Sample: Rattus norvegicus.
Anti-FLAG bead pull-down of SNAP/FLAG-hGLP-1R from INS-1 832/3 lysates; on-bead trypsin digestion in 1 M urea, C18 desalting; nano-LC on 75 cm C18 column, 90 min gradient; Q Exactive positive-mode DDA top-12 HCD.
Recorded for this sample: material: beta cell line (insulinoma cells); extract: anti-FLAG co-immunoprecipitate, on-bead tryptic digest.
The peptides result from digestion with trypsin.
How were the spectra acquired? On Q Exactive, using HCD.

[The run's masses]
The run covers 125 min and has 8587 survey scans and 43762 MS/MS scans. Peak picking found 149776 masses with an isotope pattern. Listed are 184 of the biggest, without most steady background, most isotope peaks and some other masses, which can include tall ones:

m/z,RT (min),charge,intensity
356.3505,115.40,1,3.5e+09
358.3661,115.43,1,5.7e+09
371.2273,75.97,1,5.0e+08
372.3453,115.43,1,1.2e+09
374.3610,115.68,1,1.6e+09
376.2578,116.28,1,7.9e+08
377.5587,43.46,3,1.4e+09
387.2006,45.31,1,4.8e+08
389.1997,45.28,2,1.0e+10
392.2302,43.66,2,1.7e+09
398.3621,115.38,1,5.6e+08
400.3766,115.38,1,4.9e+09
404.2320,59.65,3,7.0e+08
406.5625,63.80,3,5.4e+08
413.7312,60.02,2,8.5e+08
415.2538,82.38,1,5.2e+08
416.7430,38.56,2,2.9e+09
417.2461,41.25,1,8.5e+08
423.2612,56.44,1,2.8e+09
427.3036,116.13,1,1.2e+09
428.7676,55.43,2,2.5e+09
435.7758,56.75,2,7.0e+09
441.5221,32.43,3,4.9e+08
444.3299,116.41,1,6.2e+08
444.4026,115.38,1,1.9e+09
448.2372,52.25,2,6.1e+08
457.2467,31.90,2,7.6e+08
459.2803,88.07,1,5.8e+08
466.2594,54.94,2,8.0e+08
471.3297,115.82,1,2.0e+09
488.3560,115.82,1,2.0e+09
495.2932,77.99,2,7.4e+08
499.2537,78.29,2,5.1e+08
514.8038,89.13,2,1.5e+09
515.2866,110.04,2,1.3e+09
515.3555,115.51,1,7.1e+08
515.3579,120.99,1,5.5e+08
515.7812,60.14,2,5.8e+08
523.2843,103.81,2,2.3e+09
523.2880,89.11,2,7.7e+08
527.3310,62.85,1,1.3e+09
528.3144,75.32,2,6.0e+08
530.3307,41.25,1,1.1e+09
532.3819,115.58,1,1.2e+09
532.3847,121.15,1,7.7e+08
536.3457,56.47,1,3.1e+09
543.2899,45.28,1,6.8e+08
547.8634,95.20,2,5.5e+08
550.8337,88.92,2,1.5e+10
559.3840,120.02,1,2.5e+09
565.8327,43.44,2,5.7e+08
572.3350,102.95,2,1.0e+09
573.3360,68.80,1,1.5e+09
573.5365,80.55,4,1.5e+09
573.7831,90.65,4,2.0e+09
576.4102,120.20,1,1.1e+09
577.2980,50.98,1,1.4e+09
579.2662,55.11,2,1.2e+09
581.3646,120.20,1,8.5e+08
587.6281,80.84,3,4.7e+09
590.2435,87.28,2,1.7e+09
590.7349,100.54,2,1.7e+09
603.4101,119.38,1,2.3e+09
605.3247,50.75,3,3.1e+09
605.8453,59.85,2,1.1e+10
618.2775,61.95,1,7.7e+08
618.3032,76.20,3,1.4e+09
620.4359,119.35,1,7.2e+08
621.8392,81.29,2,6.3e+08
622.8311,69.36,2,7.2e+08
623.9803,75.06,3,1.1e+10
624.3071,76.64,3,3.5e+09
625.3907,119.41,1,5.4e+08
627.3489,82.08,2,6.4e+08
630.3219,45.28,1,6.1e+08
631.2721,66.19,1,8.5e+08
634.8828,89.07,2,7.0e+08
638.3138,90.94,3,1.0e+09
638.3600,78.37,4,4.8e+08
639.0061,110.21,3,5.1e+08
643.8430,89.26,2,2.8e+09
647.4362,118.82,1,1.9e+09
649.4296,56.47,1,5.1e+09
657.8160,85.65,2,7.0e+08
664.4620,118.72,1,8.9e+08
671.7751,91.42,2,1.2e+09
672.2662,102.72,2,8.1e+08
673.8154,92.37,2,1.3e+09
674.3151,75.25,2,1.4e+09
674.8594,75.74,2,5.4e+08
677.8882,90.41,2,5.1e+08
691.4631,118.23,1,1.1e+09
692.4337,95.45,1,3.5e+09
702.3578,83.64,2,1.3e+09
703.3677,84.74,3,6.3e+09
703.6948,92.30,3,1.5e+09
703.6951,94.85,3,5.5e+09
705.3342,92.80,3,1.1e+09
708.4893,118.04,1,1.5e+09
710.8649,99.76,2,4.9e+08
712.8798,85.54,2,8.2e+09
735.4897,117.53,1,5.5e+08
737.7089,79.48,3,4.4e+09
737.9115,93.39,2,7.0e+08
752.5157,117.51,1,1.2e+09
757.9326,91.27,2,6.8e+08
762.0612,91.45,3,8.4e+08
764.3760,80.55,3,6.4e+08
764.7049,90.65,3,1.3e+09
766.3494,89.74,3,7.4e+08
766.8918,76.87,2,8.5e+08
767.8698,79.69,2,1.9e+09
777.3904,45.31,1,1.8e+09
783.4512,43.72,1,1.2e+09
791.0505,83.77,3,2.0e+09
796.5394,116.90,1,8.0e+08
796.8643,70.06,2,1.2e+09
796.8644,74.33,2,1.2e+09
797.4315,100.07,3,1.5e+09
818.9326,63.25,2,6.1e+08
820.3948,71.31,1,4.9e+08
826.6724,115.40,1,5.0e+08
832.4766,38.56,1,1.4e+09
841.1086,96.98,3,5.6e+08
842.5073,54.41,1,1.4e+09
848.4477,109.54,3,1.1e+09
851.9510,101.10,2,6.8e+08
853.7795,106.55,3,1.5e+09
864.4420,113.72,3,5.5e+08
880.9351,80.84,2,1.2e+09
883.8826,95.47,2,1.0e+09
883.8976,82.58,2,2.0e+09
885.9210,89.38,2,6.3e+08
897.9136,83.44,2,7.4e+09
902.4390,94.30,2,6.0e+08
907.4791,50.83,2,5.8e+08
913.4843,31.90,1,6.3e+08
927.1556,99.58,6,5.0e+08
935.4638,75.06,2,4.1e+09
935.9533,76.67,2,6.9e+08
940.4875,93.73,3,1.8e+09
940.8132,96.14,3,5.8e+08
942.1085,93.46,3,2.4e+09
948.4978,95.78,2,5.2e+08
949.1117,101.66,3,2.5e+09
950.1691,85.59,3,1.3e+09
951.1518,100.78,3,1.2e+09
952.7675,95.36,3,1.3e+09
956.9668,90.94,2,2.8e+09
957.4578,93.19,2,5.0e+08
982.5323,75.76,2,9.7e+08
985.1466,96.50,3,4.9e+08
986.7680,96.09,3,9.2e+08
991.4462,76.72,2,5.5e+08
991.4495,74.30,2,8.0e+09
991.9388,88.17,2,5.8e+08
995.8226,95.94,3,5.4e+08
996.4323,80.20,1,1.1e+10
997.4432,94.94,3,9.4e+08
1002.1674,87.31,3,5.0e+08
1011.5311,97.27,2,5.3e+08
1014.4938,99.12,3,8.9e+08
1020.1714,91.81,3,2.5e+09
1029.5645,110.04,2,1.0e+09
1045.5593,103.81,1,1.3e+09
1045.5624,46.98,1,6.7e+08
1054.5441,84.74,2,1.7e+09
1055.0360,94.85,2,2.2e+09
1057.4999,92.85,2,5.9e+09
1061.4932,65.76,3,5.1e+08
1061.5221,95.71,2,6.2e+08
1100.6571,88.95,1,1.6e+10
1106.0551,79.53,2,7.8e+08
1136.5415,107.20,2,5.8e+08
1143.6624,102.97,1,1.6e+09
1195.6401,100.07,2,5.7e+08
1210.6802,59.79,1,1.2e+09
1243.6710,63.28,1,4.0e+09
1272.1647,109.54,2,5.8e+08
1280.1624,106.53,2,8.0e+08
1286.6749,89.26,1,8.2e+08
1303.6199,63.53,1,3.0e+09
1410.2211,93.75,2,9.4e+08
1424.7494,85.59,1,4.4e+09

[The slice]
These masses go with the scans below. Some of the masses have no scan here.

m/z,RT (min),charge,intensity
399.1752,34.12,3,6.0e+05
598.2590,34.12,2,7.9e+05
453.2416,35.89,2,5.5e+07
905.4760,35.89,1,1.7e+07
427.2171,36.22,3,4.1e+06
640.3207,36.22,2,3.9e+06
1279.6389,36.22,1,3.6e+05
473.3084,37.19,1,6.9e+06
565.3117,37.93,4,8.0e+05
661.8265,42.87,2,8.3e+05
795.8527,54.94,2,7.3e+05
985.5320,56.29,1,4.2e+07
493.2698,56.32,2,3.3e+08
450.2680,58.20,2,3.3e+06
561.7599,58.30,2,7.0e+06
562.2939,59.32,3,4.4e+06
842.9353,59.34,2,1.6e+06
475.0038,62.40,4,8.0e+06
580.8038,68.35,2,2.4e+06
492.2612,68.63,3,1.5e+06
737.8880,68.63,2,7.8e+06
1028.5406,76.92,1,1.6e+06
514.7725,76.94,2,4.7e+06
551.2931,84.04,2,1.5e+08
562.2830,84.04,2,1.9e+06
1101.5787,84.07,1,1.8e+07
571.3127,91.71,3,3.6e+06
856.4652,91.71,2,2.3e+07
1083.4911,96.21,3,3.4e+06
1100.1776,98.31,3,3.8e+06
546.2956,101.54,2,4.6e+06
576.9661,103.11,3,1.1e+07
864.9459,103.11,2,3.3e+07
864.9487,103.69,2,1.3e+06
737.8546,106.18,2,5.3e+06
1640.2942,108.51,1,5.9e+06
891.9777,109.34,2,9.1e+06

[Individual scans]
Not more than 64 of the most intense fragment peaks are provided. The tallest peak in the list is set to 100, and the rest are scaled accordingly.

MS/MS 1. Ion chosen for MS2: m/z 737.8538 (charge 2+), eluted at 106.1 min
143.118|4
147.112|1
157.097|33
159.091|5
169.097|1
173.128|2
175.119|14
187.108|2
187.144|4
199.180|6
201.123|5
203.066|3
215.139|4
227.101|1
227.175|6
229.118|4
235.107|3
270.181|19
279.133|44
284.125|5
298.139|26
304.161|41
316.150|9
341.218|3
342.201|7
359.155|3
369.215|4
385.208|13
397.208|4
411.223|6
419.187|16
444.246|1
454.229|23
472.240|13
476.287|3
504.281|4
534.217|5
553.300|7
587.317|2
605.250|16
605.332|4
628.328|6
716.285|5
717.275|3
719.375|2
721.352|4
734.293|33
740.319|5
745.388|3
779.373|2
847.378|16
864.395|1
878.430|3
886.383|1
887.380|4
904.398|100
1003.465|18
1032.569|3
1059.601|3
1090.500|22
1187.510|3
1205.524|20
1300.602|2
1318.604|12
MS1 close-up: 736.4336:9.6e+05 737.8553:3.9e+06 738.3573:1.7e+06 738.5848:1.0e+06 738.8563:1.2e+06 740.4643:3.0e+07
Likeliest peptide: [Carbamyl]-ILDSVGIEADDER
How sure: fairly confident
What each peak is: 157.097 is b1; 169.097 is int SV-H2O; 175.119 is y1; 187.108 is int SV; 201.123 is int LD-CO; 203.066 is int DS; 229.118 is int LD; 270.181 is b2; 298.139 is int LDS-H2O; 304.161 is y2; 316.150 is int LDS; 359.155 is int DSVG; 385.208 is b3; 419.187 is y3; 444.246 is a4; 454.229 is b4-H2O; 472.240 is b4; 534.217 is y4; 553.300 is b5-H2O; 605.250 is y5; 628.328 is b6; 716.285 is y6-H2O; 734.293 is y6; 847.378 is y7; 886.383 is y8-H2O; 887.380 is y8-NH3; 904.398 is y8; 1003.465 is y9; 1090.500 is y10; 1187.510 is y11-H2O; 1205.524 is y11; 1318.604 is y12

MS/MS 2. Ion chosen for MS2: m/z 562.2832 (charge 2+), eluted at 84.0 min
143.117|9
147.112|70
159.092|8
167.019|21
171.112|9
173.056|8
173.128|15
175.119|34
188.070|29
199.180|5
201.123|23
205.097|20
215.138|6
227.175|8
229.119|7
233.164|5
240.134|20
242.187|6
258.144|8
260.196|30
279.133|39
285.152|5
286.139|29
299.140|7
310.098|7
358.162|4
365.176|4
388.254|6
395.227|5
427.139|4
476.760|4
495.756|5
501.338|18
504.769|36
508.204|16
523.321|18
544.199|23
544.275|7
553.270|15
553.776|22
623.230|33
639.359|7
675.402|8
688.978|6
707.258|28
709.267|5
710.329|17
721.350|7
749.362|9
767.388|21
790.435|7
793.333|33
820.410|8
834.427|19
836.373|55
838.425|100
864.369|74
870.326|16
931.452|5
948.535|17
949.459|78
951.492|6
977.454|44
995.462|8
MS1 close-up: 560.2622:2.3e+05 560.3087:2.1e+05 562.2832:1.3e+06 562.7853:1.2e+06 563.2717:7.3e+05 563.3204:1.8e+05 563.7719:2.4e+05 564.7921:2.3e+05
Likeliest peptide: DGLAEDLGALK plus a sodium ion in place of a proton (+21.982 Da), site not determined
How sure: fairly confident
What each peak is: 143.117 is int GL-CO; 147.112 is y1; 171.112 is int GL; 173.056 is b2; 201.123 is int DL-CO; 229.119 is int DL; 242.187 is y2-H2O; 258.144 is a3; 260.196 is y2; 286.139 is b3; 388.254 is y4; 501.338 is y5; 504.769 is y10++; 508.204 is b5; 623.230 is b6; 767.388 is y7; 793.333 is b8; 820.410 is y8-H2O; 836.373 is a9; 838.425 is y8; 864.369 is b9; 949.459 is a10; 977.454 is b10

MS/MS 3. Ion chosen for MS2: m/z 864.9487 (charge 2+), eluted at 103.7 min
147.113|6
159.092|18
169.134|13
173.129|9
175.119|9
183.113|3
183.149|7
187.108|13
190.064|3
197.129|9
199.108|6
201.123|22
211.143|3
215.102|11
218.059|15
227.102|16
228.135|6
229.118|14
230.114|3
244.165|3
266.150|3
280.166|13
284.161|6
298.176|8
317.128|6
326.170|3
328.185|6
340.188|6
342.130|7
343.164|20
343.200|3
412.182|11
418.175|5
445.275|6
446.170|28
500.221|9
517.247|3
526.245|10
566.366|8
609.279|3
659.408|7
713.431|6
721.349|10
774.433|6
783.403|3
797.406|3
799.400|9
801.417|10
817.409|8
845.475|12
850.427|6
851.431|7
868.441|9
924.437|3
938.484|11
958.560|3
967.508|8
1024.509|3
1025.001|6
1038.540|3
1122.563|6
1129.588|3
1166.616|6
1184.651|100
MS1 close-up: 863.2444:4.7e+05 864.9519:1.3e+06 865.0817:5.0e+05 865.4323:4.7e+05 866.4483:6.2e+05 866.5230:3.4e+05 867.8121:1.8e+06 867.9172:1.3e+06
Likeliest peptide: DLNCVPEIADTLGAVAK
How sure: confident
What each peak is: 147.113 is y1; 201.123 is a2; 228.135 is int GAV; 229.118 is b2; 317.128 is int NCV; 326.170 is int VPE; 340.188 is int PEI; 343.164 is b3; 343.200 is int TLGA; 418.175 is a4; 445.275 is y5; 446.170 is b4; 659.408 is y7; 774.433 is y8; 845.475 is y9; 958.560 is y10; 1184.651 is y12

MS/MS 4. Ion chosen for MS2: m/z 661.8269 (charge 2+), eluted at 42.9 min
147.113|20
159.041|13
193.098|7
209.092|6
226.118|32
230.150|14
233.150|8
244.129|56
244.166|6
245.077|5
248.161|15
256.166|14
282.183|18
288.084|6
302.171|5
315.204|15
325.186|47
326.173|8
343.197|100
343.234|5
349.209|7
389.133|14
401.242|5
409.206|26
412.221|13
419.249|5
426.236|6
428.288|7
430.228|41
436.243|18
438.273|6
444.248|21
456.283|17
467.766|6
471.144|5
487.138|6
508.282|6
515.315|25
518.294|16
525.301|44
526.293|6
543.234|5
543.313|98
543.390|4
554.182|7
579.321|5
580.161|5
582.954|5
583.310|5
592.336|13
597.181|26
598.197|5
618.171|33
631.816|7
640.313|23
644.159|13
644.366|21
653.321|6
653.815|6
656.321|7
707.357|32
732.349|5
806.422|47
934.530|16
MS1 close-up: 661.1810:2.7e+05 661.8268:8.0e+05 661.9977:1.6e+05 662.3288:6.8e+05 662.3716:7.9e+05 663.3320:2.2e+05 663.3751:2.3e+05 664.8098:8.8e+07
Likeliest peptide: [Carbamyl]-DETKVDGVSTTK
How sure: fairly confident
What each peak is: 147.113 is y1; 159.041 is b1; 226.118 is int GVS-H2O; 230.150 is y2-H2O; 244.129 is int GVS; 248.161 is y2; 288.084 is b2; 343.197 is int KVD; 349.209 is y3; 389.133 is b3; 436.243 is y4; 444.248 is int TKVD; 467.766 is y9++; 518.294 is y10++; 592.336 is y6; 653.321 is parent-NH3++; 707.357 is y7; 806.422 is y8; 934.530 is y9

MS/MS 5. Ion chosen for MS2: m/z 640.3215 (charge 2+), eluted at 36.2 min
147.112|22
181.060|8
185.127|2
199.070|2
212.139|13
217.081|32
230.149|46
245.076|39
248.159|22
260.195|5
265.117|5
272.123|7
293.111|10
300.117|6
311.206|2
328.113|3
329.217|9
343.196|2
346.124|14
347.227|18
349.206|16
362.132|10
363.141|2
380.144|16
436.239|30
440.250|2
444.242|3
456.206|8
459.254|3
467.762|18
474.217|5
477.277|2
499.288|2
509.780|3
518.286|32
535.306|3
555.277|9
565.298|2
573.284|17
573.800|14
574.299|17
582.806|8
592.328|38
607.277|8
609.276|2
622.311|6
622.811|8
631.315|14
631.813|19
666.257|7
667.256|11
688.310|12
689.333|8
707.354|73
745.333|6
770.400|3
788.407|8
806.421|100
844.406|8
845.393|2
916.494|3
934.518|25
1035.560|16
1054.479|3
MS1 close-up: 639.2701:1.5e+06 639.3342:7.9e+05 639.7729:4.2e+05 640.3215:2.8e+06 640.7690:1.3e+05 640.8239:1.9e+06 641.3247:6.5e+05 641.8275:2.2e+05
Against scan 4, this peptide measures about 43.01 Da lighter. The peaks in common include that scan's y3, y4, y6, y7, y8, y9, y9++ and y10++. Shifted by that mass: scan 4's b2 to 245.076, b3 to 346.124.
Likeliest peptide: DETKVDGVSTTK
How sure: confident
What each peak is: 147.112 is y1; 217.081 is a2; 230.149 is y2-H2O; 245.076 is b2; 248.159 is y2; 272.123 is int VDG; 311.206 is int TKV-H2O; 328.113 is b3-H2O; 329.217 is int TKV; 343.196 is int KVD; 346.124 is b3; 349.206 is y3; 436.239 is y4; 444.242 is int TKVD; 456.206 is b4-H2O; 467.762 is y9++; 474.217 is b4; 518.286 is y10++; 535.306 is y5; 555.277 is b5-H2O; 573.284 is b5; 573.800 is y11-H2O++; 574.299 is y11-H2O++ isotope; 582.806 is y11++; 592.328 is y6; 631.315 is parent-H2O++; 631.813 is parent-NH3++; 688.310 is b6; 707.354 is y7; 745.333 is b7; 788.407 is y8-H2O; 806.421 is y8; 844.406 is b8; 934.518 is y9; 1035.560 is y10

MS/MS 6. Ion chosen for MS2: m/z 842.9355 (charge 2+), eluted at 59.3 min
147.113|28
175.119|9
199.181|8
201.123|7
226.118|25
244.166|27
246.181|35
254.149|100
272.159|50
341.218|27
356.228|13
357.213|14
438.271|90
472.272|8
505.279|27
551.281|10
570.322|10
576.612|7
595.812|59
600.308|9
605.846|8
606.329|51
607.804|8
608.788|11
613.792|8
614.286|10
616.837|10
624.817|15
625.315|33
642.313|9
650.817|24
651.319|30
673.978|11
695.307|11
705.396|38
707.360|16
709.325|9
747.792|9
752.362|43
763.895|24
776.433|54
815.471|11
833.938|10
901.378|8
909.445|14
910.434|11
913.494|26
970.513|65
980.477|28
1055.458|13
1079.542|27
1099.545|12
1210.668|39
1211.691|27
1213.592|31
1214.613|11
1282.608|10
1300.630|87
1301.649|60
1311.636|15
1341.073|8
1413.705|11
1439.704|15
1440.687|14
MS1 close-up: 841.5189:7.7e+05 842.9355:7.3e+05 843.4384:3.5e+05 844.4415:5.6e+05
Likeliest peptide: ASLLSNEGHAVTMQVK
How sure: confident
What each peak is: 147.113 is y1; 201.123 is int SL; 244.166 is a3; 246.181 is y2; 254.149 is b3-H2O; 272.159 is b3; 356.228 is y3-H2O; 357.213 is y3-NH3; 472.272 is b5; 505.279 is y4; 606.329 is y5; 642.313 is y12-NH3++; 650.817 is y12++; 651.319 is y12++ isotope; 705.396 is y6; 707.360 is y13++; 763.895 is y14++; 776.433 is y7; 833.938 is parent-H2O++; 909.445 is b9; 913.494 is y8; 970.513 is y9; 980.477 is b10; 1079.542 is b11; 1099.545 is y10; 1213.592 is y11; 1282.608 is y12-H2O; 1300.630 is y12; 1311.636 is b13; 1413.705 is y13; 1439.704 is b14

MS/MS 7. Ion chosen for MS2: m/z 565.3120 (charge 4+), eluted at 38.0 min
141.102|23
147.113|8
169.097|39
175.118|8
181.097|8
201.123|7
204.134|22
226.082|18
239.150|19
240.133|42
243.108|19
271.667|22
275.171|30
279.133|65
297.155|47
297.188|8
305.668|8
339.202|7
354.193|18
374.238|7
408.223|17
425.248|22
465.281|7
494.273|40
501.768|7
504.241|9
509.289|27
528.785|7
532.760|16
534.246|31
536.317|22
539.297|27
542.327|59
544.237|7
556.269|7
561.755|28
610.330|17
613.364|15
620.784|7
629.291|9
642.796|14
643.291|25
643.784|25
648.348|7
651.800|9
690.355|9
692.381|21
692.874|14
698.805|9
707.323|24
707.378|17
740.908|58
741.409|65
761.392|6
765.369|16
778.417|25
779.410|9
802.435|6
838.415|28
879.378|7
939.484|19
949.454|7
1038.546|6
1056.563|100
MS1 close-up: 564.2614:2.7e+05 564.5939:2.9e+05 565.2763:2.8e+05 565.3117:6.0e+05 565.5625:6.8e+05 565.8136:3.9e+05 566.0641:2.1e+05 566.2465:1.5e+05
Likeliest peptide: NQKPAPAAPAQKPGTSTAPAVAGK
How sure: confident
What each peak is: 141.102 is int PA-CO; 147.113 is y1; 169.097 is int PA; 204.134 is y2; 226.082 is b2-NH3; 240.133 is int APA; 243.108 is b2; 271.667 is y6++; 275.171 is y3; 297.155 is int PAQ; 297.188 is int KPA; 339.202 is int APAV; 354.193 is b7++; 374.238 is y4; 408.223 is int PAPAA; 425.248 is int QKPA; 494.273 is y16+++; 528.785 is y12++; 539.297 is b5; 542.327 is y6; 613.364 is y7; 648.348 is y14-NH3++; 690.355 is b7-NH3; 692.381 is y15++; 707.378 is b7; 740.908 is y16++; 741.409 is y16++ isotope; 761.392 is b8-NH3; 778.417 is b8; 1038.546 is y12-H2O; 1056.563 is y12

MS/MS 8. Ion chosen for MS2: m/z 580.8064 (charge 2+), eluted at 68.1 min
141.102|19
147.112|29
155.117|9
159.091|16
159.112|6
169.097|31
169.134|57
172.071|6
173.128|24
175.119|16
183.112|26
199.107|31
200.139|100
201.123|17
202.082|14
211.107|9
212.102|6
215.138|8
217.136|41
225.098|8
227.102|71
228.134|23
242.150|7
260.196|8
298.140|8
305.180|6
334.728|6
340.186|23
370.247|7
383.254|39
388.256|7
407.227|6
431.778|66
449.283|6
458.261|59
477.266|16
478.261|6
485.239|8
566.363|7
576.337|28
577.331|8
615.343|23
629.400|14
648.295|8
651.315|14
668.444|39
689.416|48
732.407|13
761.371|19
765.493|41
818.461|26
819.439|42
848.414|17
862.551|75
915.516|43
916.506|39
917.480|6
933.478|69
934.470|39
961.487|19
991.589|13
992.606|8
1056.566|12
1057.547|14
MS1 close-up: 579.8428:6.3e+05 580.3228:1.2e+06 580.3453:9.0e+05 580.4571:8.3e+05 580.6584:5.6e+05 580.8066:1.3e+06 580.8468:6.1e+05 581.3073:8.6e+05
Likeliest peptide: NLNSCLQQLK
How sure: confident
What each peak is: 147.112 is y1; 200.139 is a2; 211.107 is b2-NH3; 228.134 is b2; 260.196 is y2; 370.247 is y3-H2O; 388.256 is y3; 629.400 is y5; 732.407 is y6; 819.439 is y7; 933.478 is y8

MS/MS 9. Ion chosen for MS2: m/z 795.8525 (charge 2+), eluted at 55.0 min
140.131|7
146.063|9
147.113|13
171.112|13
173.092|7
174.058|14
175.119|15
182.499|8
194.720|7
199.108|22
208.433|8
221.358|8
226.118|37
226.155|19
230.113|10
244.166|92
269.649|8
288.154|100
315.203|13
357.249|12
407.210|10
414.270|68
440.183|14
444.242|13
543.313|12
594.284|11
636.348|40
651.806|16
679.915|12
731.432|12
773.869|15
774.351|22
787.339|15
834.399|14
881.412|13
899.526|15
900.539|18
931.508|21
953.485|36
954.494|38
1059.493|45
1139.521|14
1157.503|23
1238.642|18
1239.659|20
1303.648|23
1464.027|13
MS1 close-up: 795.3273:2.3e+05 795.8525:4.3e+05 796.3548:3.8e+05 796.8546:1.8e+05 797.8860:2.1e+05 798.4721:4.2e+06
Likeliest peptide: [Acetyl]-MDDKGDLSNEEAPK
How sure: fairly confident
What each peak is: 146.063 is a1; 147.113 is y1; 174.058 is b1; 226.155 is y2-H2O; 244.166 is y2; 315.203 is y3; 444.242 is y4; 651.806 is y12++; 774.351 is y7; 787.339 is parent-NH3++; 1059.493 is y10

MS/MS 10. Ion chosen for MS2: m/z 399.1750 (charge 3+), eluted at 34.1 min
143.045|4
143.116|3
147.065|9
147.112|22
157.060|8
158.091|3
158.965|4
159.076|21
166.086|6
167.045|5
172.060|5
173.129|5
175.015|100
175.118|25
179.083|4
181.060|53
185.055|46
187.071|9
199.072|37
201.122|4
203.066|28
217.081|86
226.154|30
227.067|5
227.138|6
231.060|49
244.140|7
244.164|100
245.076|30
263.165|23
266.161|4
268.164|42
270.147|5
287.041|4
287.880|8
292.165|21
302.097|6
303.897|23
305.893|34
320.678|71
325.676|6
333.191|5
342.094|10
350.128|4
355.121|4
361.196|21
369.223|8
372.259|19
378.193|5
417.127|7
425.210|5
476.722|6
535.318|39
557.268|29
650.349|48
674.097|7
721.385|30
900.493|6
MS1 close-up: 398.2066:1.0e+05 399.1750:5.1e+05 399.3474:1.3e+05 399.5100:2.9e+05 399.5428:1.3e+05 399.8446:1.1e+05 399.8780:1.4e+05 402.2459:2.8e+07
Likeliest peptide: DEDDADYKPK
How sure: confident
What each peak is: 147.112 is y1; 217.081 is a2; 226.154 is y2-H2O; 227.067 is b2-H2O; 227.138 is y2-NH3; 244.164 is y2; 245.076 is b2; 268.164 is y4++; 302.097 is int DDA; 325.676 is y5++; 342.094 is b3-H2O; 361.196 is y6++; 372.259 is y3; 535.318 is y4; 650.349 is y5; 721.385 is y6

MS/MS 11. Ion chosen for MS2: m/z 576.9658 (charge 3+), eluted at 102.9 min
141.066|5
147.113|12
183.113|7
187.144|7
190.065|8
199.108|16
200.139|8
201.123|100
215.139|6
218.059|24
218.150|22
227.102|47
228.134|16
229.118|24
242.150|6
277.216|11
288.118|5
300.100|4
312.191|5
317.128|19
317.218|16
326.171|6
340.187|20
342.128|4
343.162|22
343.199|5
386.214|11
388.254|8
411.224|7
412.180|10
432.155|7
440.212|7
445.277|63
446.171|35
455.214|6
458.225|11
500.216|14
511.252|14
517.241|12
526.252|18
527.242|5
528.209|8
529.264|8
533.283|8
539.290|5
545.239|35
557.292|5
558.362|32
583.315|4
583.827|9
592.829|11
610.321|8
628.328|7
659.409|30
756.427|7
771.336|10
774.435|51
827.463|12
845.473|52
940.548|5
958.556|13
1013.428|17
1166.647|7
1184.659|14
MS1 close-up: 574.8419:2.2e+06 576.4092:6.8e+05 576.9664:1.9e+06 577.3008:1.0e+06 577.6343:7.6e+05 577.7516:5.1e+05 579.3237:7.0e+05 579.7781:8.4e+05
The same neutral mass as scan 3, in a different charge state. Shared peaks include scan 3's b4, y1, y5, y7, y8, y9, y10 and y12.
Likeliest peptide: DLNCVPEIADTLGAVAK
How sure: confident
What each peak is: 147.113 is y1; 187.144 is int TL-CO; 190.065 is int NC-CO; 199.108 is int PE-CO; 200.139 is y2-H2O; 201.123 is a2; 215.139 is int TL; 218.059 is int NC; 218.150 is y2; 227.102 is int PE; 228.134 is int LN; 229.118 is b2; 242.150 is int LGA; 288.118 is int ADT; 317.128 is int NCV; 317.218 is y3; 326.171 is int VPE; 340.187 is int PEI; 343.162 is b3; 343.199 is int TLGA; 388.254 is y4; 411.224 is int PEIA; 445.277 is y5; 446.171 is b4; 517.241 is a5; 526.252 is int PEIAD; 528.209 is b5-NH3; 545.239 is b5; 558.362 is y6; 583.827 is y12-H2O++; 592.829 is y12++; 659.409 is y7; 756.427 is y8-H2O; 771.336 is b7; 774.435 is y8; 827.463 is y9-H2O; 845.473 is y9; 940.548 is y10-H2O; 958.556 is y10; 1166.647 is y12-H2O; 1184.659 is y12

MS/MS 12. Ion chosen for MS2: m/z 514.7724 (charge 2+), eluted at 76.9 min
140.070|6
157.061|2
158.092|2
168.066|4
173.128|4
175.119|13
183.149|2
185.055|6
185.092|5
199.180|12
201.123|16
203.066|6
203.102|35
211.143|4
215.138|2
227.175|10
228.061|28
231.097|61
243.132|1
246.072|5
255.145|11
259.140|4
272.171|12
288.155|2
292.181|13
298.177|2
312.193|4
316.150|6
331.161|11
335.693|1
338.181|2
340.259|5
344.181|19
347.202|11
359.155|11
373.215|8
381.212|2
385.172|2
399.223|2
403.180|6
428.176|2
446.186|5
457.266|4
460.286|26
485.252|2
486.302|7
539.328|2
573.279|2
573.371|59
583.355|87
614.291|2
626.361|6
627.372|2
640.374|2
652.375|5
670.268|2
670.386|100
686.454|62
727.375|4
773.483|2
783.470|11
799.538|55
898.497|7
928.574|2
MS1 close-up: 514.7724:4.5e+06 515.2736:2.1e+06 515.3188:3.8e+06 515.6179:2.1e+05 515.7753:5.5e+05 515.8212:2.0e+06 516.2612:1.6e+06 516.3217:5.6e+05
Likeliest peptide: [Carbamyl]-SDISPLTPR
How sure: fairly confident
What each peak is: 158.092 is y1-NH3; 173.128 is int IS-CO; 175.119 is y1; 183.149 is int PL-CO; 185.092 is int SP; 201.123 is int IS; 211.143 is int PL; 215.138 is int LT; 228.061 is b2-H2O; 246.072 is b2; 255.145 is y2-NH3; 272.171 is y2; 292.181 is y5++; 298.177 is int ISP; 312.193 is int PLT; 316.150 is int DIS; 331.161 is a3; 335.693 is y6++; 359.155 is b3; 373.215 is y3; 399.223 is int SPLT; 428.176 is b4-H2O; 446.186 is b4; 486.302 is y4; 583.355 is y5; 652.375 is y6-H2O; 670.386 is y6; 783.470 is y7; 898.497 is y8

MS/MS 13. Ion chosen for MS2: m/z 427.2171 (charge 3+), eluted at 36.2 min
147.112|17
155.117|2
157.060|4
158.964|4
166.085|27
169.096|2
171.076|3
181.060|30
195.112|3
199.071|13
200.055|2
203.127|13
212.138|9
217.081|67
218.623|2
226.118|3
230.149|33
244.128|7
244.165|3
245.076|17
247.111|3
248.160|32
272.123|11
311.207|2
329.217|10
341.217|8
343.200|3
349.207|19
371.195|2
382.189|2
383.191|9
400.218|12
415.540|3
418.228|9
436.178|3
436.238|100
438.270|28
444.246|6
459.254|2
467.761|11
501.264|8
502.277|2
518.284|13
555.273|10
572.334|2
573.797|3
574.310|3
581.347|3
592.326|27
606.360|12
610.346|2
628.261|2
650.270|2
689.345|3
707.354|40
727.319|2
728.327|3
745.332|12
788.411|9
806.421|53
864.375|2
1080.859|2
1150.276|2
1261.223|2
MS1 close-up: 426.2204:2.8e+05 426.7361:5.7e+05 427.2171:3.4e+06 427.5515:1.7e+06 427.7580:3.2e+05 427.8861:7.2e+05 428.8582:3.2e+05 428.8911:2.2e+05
The same neutral mass as scan 5, at another charge and at about the same time. The peaks in common include scan 5's y2, y3, y4, y6, y7, y8, y9++ and y10++.
Likeliest peptide: DETKVDGVSTTK
How sure: confident
What each peak is: 147.112 is y1; 217.081 is a2; 218.623 is y4++; 226.118 is int GVS-H2O; 230.149 is y2-H2O; 244.128 is int GVS; 245.076 is b2; 248.160 is y2; 272.123 is int VDG; 311.207 is int TKV-H2O; 329.217 is int TKV; 349.207 is y3; 400.218 is int KVDG; 418.228 is y4-H2O; 436.238 is y4; 444.246 is int TKVD; 459.254 is y9-NH3++; 467.761 is y9++; 518.284 is y10++; 555.273 is b5-H2O; 573.797 is y11-H2O++; 592.326 is y6; 689.345 is y7-H2O; 707.354 is y7; 727.319 is b7-H2O; 745.332 is b7; 788.411 is y8-H2O; 806.421 is y8

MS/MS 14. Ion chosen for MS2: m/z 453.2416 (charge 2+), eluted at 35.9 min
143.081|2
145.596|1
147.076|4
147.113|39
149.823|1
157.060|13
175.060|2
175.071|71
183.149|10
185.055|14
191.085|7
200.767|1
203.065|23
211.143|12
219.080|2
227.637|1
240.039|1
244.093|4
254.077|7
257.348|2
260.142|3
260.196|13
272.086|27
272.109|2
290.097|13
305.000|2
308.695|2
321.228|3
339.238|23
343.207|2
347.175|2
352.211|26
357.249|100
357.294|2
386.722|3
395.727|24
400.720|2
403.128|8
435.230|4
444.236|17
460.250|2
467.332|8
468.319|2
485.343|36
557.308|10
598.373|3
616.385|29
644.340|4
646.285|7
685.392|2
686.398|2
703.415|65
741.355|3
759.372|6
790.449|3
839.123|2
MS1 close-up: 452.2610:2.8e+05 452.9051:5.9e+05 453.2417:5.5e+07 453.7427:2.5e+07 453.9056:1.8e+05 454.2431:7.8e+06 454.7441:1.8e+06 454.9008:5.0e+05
Likeliest peptide: DSSMKPLK
How sure: confident
What each peak is: 147.113 is y1; 175.071 is a2; 183.149 is int PL-CO; 185.055 is b2-H2O; 191.085 is int SM-CO; 203.065 is b2; 211.143 is int PL; 219.080 is int SM; 260.142 is int MK; 260.196 is y2; 272.086 is b3-H2O; 290.097 is b3; 308.695 is y5++; 339.238 is y3-H2O; 343.207 is y6-H2O++; 347.175 is int SMK; 352.211 is y6++; 357.249 is y3; 386.722 is y7-H2O++; 395.727 is y7++; 403.128 is b4-H2O; 444.236 is parent-H2O++; 467.332 is y4-H2O; 468.319 is y4-NH3; 485.343 is y4; 616.385 is y5; 646.285 is b6; 703.415 is y6; 741.355 is b7-H2O; 759.372 is b7; 790.449 is y7

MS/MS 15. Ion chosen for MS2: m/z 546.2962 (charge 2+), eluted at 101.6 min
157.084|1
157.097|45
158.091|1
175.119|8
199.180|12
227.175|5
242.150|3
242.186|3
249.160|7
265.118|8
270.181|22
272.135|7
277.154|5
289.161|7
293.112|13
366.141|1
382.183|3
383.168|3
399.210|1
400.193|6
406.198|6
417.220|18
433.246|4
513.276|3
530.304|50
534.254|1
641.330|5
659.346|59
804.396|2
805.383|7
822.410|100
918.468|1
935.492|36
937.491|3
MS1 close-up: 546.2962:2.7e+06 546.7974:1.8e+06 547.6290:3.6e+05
Likeliest peptide: [Carbamyl]-LLYEIQNR
How sure: fairly confident
What each peak is: 157.097 is b1; 158.091 is y1-NH3; 175.119 is y1; 242.150 is int IQ; 242.186 is a2; 249.160 is int LY-CO; 265.118 is int YE-CO; 270.181 is b2; 272.135 is y2-NH3; 277.154 is int LY; 289.161 is y2; 293.112 is int YE; 399.210 is y3-H2O; 400.193 is y3-NH3; 406.198 is int LYE; 417.220 is y3; 433.246 is b3; 513.276 is y4-NH3; 530.304 is y4; 534.254 is int YEIQ; 641.330 is y5-H2O; 659.346 is y5; 804.396 is y6-H2O; 805.383 is y6-NH3; 822.410 is y6; 918.468 is y7-NH3; 935.492 is y7

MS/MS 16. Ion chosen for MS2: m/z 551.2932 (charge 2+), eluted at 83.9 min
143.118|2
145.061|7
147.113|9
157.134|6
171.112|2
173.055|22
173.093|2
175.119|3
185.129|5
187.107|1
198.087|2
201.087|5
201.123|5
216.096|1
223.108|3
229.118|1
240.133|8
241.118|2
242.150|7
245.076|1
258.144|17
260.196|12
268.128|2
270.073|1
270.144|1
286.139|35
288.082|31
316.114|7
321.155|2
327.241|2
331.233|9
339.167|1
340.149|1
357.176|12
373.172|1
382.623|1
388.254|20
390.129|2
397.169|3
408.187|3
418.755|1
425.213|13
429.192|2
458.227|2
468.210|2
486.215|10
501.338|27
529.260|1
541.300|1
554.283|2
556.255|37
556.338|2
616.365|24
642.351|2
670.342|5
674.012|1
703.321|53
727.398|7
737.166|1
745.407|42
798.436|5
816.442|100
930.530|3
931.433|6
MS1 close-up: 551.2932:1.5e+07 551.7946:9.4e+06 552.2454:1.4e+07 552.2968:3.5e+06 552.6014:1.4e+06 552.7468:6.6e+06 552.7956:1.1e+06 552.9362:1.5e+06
Against scan 2, the neutral mass is about 21.98 Da lighter. Recurring here: that scan's b2, b3, y1, y2, y4 and y5. Shifted by that mass: scan 2's b5 to 486.215, y7 to 745.407, y8 to 816.442.
Likeliest peptide: DGLAEDLGALK
How sure: confident
What each peak is: 143.118 is int GL-CO; 145.061 is a2; 147.113 is y1; 157.134 is int LA-CO; 171.112 is int GL; 173.055 is b2; 173.093 is int AE-CO; 185.129 is int LA; 201.087 is int AE; 201.123 is int DL-CO; 229.118 is int DL; 242.150 is int GLA; 245.076 is int ED; 258.144 is a3; 260.196 is y2; 268.128 is b3-H2O; 286.139 is b3; 316.114 is int AED; 331.233 is y3; 339.167 is b4-H2O; 357.176 is b4; 388.254 is y4; 458.227 is a5; 468.210 is b5-H2O; 486.215 is b5; 501.338 is y5; 616.365 is y6; 727.398 is y7-H2O; 745.407 is y7; 798.436 is y8-H2O; 816.442 is y8
Likely also present: DGDLFMSYR, charge 2, m/z 552.25; its peaks: 175.119 is y1; 288.082 is b3; 425.213 is y3; 556.255 is y4; 703.321 is y5; 931.433 is y7

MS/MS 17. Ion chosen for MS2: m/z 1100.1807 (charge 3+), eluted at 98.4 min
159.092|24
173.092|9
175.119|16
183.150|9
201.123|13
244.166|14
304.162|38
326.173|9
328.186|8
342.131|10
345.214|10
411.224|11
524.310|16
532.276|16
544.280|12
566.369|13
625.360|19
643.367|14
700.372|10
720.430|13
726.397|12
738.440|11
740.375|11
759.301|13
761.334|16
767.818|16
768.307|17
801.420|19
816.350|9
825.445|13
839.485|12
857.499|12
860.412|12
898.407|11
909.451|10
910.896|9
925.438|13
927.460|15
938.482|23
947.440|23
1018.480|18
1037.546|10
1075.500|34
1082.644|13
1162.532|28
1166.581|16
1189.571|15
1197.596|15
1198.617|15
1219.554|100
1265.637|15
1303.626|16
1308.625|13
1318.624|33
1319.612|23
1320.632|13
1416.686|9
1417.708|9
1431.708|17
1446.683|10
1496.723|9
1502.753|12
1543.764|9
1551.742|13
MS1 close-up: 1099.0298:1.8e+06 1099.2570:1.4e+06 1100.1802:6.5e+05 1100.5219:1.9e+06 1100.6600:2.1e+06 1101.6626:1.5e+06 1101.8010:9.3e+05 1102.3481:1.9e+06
Likeliest peptide: SPLHYAAANCNYQCLFALVGSGASVNDLDER
How sure: confident
What each peak is: 175.119 is y1; 304.162 is y2; 532.276 is y4; 740.375 is b7; 860.412 is y7; 947.440 is y8; 1018.480 is y9; 1075.500 is y10; 1162.532 is y11; 1219.554 is y12; 1318.624 is y13; 1431.708 is y14; 1502.753 is y15

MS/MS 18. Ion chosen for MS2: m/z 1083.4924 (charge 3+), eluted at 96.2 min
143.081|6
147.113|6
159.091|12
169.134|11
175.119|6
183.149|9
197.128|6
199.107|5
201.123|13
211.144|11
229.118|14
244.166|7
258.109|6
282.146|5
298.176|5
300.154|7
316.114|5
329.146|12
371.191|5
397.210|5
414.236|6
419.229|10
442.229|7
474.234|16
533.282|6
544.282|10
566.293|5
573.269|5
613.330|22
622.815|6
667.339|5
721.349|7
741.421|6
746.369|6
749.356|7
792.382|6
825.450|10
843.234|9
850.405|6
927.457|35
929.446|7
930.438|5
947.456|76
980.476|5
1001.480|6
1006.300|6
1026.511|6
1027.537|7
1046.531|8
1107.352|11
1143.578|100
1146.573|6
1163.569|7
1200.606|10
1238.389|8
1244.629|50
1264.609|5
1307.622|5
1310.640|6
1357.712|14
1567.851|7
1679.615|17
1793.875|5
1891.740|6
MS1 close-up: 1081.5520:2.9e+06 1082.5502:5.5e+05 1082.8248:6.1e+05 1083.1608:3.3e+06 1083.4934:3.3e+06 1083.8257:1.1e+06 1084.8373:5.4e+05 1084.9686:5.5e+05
Likeliest peptide: AAADLMTYCDAHACEDPLITPVPTSENPFR
How sure: fairly confident
What each peak is: 143.081 is b2; 169.134 is int PV-CO; 175.119 is y1; 183.149 is int PL-CO; 197.128 is int PV; 199.107 is int TP; 201.123 is int DL-CO; 211.144 is int PL; 229.118 is int DL; 258.109 is int AAD; 298.176 is int TPV; 300.154 is int ADL; 329.146 is b4; 371.191 is int AADL; 414.236 is a5; 442.229 is b5; 474.234 is y8++; 533.282 is y4; 573.269 is b6; 622.815 is y11++; 749.356 is y6; 850.405 is y7; 929.446 is y8-H2O; 930.438 is y8-NH3; 947.456 is y8; 1046.531 is y9; 1143.578 is y10; 1244.629 is y11; 1357.712 is y12; 1567.851 is y14

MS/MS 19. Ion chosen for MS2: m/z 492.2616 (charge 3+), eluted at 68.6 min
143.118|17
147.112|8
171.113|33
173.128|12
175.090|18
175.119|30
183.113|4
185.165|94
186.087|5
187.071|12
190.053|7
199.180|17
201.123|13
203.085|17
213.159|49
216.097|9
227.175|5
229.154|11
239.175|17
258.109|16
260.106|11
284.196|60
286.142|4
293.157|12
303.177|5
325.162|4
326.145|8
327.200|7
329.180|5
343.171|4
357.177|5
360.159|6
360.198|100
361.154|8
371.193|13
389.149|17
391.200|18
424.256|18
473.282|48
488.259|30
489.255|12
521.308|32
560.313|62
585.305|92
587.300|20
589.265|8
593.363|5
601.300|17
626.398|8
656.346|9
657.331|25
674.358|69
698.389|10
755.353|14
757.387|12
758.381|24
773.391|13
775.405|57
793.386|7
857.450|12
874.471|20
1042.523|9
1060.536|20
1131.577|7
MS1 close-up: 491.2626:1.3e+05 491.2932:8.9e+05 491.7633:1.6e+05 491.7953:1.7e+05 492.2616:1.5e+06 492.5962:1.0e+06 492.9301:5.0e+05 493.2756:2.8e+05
Likeliest peptide: LVMAGEVTNSLGQR
How sure: confident
What each peak is: 143.118 is int LG-CO; 171.113 is int LG; 173.128 is int VT-CO; 175.090 is int MA-CO; 175.119 is y1; 183.113 is int VT-H2O; 185.165 is a2; 186.087 is int GQ; 187.071 is int GE; 201.123 is int VT; 203.085 is int MA; 213.159 is b2; 216.097 is int TN; 258.109 is int AGE; 260.106 is int MAG; 286.142 is int GEV; 303.177 is y2; 343.171 is y3-NH3; 357.177 is int AGEV; 360.198 is y3; 389.149 is int MAGE; 473.282 is y4; 560.313 is y5; 601.300 is b6; 656.346 is y6-H2O; 657.331 is y6-NH3; 674.358 is y6; 757.387 is y7-H2O; 758.381 is y7-NH3; 775.405 is y7; 857.450 is y8-NH3; 874.471 is y8; 1042.523 is y10-H2O; 1060.536 is y10; 1131.577 is y11

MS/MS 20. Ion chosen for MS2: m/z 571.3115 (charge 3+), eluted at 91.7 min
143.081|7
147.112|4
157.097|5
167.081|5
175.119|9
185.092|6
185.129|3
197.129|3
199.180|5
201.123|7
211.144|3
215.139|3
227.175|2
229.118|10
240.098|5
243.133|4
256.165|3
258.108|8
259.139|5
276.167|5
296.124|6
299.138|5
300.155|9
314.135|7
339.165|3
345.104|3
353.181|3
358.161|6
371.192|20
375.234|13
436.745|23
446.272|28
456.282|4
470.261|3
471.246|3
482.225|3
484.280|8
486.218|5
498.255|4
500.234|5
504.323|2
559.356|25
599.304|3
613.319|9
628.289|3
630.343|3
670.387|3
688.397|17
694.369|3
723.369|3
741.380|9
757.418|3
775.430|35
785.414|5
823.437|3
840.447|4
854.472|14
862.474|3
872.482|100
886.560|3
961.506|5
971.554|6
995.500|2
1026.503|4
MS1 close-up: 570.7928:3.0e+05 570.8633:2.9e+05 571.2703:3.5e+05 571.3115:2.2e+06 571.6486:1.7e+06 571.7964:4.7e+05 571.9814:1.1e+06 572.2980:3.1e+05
Likeliest peptide: AALDLEQVPSELAVTR
How sure: confident
What each peak is: 143.081 is b2; 157.097 is int PS-CO; 167.081 is int PS-H2O; 175.119 is y1; 185.092 is int PS; 185.129 is int AL; 197.129 is int VP; 201.123 is int VT; 215.139 is int LE-CO; 229.118 is int LD; 240.098 is int EQ-H2O; 243.133 is int LE; 256.165 is b3; 258.108 is int EQ; 259.139 is y2-NH3; 276.167 is y2; 296.124 is int PSE-H2O; 300.155 is int ALD; 314.135 is int PSE; 353.181 is b4-H2O; 358.161 is int DLE; 371.192 is b4; 375.234 is y3; 436.745 is y8++; 446.272 is y4; 456.282 is a5; 470.261 is int LEQV; 471.246 is int LDLE; 484.280 is b5; 486.218 is int DLEQ; 498.255 is int PSELA; 559.356 is y5; 613.319 is b6; 670.387 is y6-H2O; 688.397 is y6; 723.369 is b7-H2O; 741.380 is b7; 757.418 is y7-H2O; 775.430 is y7; 840.447 is b8; 854.472 is y8-H2O; 872.482 is y8; 971.554 is y9

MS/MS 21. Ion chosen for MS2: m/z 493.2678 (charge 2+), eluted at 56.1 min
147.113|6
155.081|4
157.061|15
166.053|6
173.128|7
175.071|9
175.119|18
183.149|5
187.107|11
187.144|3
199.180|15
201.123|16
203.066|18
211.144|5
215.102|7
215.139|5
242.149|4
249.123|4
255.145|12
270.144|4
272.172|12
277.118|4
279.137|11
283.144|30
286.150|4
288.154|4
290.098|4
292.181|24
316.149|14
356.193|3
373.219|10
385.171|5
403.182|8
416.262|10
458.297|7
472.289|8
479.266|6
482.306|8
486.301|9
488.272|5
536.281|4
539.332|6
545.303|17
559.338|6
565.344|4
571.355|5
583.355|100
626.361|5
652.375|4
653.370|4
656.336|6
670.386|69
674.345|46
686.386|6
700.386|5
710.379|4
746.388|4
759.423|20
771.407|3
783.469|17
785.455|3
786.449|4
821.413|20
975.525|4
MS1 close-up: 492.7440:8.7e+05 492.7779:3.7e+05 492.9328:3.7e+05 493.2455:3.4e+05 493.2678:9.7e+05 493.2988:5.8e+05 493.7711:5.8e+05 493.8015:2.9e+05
Relative to scan 12, this peptide measures about 43.01 Da lighter. Recurring here: that scan's y1, y2, y3, y4, y5, y5++, y6 and y7. Shifted by that mass: that scan's b2 to 203.066, b3 to 316.149, b4 to 403.182.
Likeliest peptide: SDISPLTPR
How sure: confident
What each peak is: 173.128 is int IS-CO; 175.071 is a2; 175.119 is y1; 183.149 is int PL-CO; 187.144 is int LT-CO; 201.123 is int IS; 203.066 is b2; 211.144 is int PL; 215.139 is int LT; 255.145 is y2-NH3; 272.172 is y2; 288.154 is a3; 292.181 is y5++; 316.149 is b3; 356.193 is y3-NH3; 373.219 is y3; 385.171 is b4-H2O; 403.182 is b4; 486.301 is y4; 565.344 is y5-H2O; 583.355 is y5; 652.375 is y6-H2O; 670.386 is y6; 783.469 is y7

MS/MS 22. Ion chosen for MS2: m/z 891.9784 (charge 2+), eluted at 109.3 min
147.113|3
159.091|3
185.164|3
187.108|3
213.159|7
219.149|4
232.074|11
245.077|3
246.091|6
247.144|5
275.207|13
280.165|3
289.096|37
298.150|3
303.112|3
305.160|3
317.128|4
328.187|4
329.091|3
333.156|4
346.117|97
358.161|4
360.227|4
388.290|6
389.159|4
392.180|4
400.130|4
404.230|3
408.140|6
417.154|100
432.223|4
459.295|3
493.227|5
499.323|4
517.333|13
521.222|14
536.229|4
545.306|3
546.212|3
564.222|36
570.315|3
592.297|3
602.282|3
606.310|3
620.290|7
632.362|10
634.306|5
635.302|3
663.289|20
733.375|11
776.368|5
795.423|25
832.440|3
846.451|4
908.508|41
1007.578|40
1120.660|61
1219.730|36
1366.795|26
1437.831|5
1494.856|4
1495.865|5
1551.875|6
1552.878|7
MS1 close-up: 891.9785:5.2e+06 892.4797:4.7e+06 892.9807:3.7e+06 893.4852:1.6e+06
Likeliest peptide: [Carbamyl]-GMGGAFVLVLYDEIKK
How sure: fairly confident
What each peak is: 147.113 is y1; 185.164 is int VL-CO; 213.159 is int VL; 219.149 is int FV-CO; 232.074 is b2; 245.077 is int DE; 246.091 is int MGG; 247.144 is int FV; 275.207 is y2; 289.096 is b3; 317.128 is int MGGA; 333.156 is int GGAF; 346.117 is b4; 358.161 is int DEI; 360.227 is int FVL; 388.290 is y3; 389.159 is a5; 392.180 is int LYD; 408.140 is int YDE; 417.154 is b5; 459.295 is int FVLV; 499.323 is y4-H2O; 517.333 is y4; 521.222 is int LYDE; 536.229 is a6; 546.212 is b6-H2O; 564.222 is b6; 632.362 is y5; 663.289 is b7; 776.368 is b8; 795.423 is y6; 908.508 is y7; 1007.578 is y8; 1120.660 is y9; 1219.730 is y10; 1366.795 is y11; 1437.831 is y12; 1494.856 is y13; 1495.865 is y13 isotope; 1551.875 is y14; 1552.878 is y14 isotope

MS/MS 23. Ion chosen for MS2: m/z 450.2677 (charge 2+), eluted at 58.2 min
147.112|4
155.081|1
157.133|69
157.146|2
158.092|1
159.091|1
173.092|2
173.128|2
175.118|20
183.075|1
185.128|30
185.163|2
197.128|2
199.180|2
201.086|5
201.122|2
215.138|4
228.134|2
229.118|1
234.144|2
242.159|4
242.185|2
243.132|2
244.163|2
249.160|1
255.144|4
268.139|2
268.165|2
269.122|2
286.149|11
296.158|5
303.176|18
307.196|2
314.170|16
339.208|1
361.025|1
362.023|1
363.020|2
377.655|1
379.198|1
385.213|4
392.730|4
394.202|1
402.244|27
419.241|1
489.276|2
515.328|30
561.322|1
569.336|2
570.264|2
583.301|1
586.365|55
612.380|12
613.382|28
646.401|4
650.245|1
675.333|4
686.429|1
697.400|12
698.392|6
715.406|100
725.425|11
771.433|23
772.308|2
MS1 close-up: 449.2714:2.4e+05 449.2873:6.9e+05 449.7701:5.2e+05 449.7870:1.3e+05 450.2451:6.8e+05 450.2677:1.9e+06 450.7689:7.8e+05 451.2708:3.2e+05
Likeliest peptide: ALEALVQR
How sure: confident
What each peak is: 157.133 is a2; 158.092 is y1-NH3; 173.092 is int EA-CO; 175.118 is y1; 183.075 is int EA-H2O; 185.128 is b2; 201.086 is int EA; 215.138 is int LE-CO; 228.134 is int VQ; 243.132 is int LE; 286.149 is y2-NH3; 296.158 is b3-H2O; 303.176 is y2; 314.170 is b3; 402.244 is y3; 515.328 is y4; 569.336 is y5-NH3; 586.365 is y5; 697.400 is y6-H2O; 715.406 is y6

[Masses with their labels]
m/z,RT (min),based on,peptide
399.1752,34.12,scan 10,DEDDADYKPK
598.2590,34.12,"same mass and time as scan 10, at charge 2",DEDDADYKPK
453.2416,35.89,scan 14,DSSMKPLK
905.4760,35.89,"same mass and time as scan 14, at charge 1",DSSMKPLK
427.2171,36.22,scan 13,DETKVDGVSTTK
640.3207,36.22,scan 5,DETKVDGVSTTK
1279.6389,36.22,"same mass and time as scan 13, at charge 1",DETKVDGVSTTK
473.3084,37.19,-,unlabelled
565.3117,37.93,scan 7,NQKPAPAAPAQKPGTSTAPAVAGK
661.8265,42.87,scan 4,[Carbamyl]-DETKVDGVSTTK
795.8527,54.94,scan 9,[Acetyl]-MDDKGDLSNEEAPK
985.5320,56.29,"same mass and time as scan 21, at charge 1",SDISPLTPR
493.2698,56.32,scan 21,SDISPLTPR
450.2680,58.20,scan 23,ALEALVQR
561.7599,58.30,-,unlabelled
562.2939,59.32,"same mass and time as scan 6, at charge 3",ASLLSNEGHAVTMQVK
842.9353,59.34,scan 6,ASLLSNEGHAVTMQVK
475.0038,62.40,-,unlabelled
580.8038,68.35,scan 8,NLNSCLQQLK
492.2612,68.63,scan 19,LVMAGEVTNSLGQR
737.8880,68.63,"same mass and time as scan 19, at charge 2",LVMAGEVTNSLGQR
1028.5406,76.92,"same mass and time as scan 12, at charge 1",[Carbamyl]-SDISPLTPR
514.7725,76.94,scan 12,[Carbamyl]-SDISPLTPR
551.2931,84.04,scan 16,DGLAEDLGALK
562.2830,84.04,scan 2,"DGLAEDLGALK and a sodium ion in place of a proton (+21.982 Da), position not fixed by the fragments"
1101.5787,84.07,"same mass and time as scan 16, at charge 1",DGLAEDLGALK
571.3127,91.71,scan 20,AALDLEQVPSELAVTR
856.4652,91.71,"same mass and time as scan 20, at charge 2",AALDLEQVPSELAVTR
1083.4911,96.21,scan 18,AAADLMTYCDAHACEDPLITPVPTSENPFR
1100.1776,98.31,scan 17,SPLHYAAANCNYQCLFALVGSGASVNDLDER
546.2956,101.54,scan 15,[Carbamyl]-LLYEIQNR
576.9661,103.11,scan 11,DLNCVPEIADTLGAVAK
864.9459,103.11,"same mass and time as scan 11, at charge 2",DLNCVPEIADTLGAVAK
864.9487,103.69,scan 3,DLNCVPEIADTLGAVAK
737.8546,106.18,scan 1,[Carbamyl]-ILDSVGIEADDER
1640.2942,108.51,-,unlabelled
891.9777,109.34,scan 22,[Carbamyl]-GMGGAFVLVLYDEIKK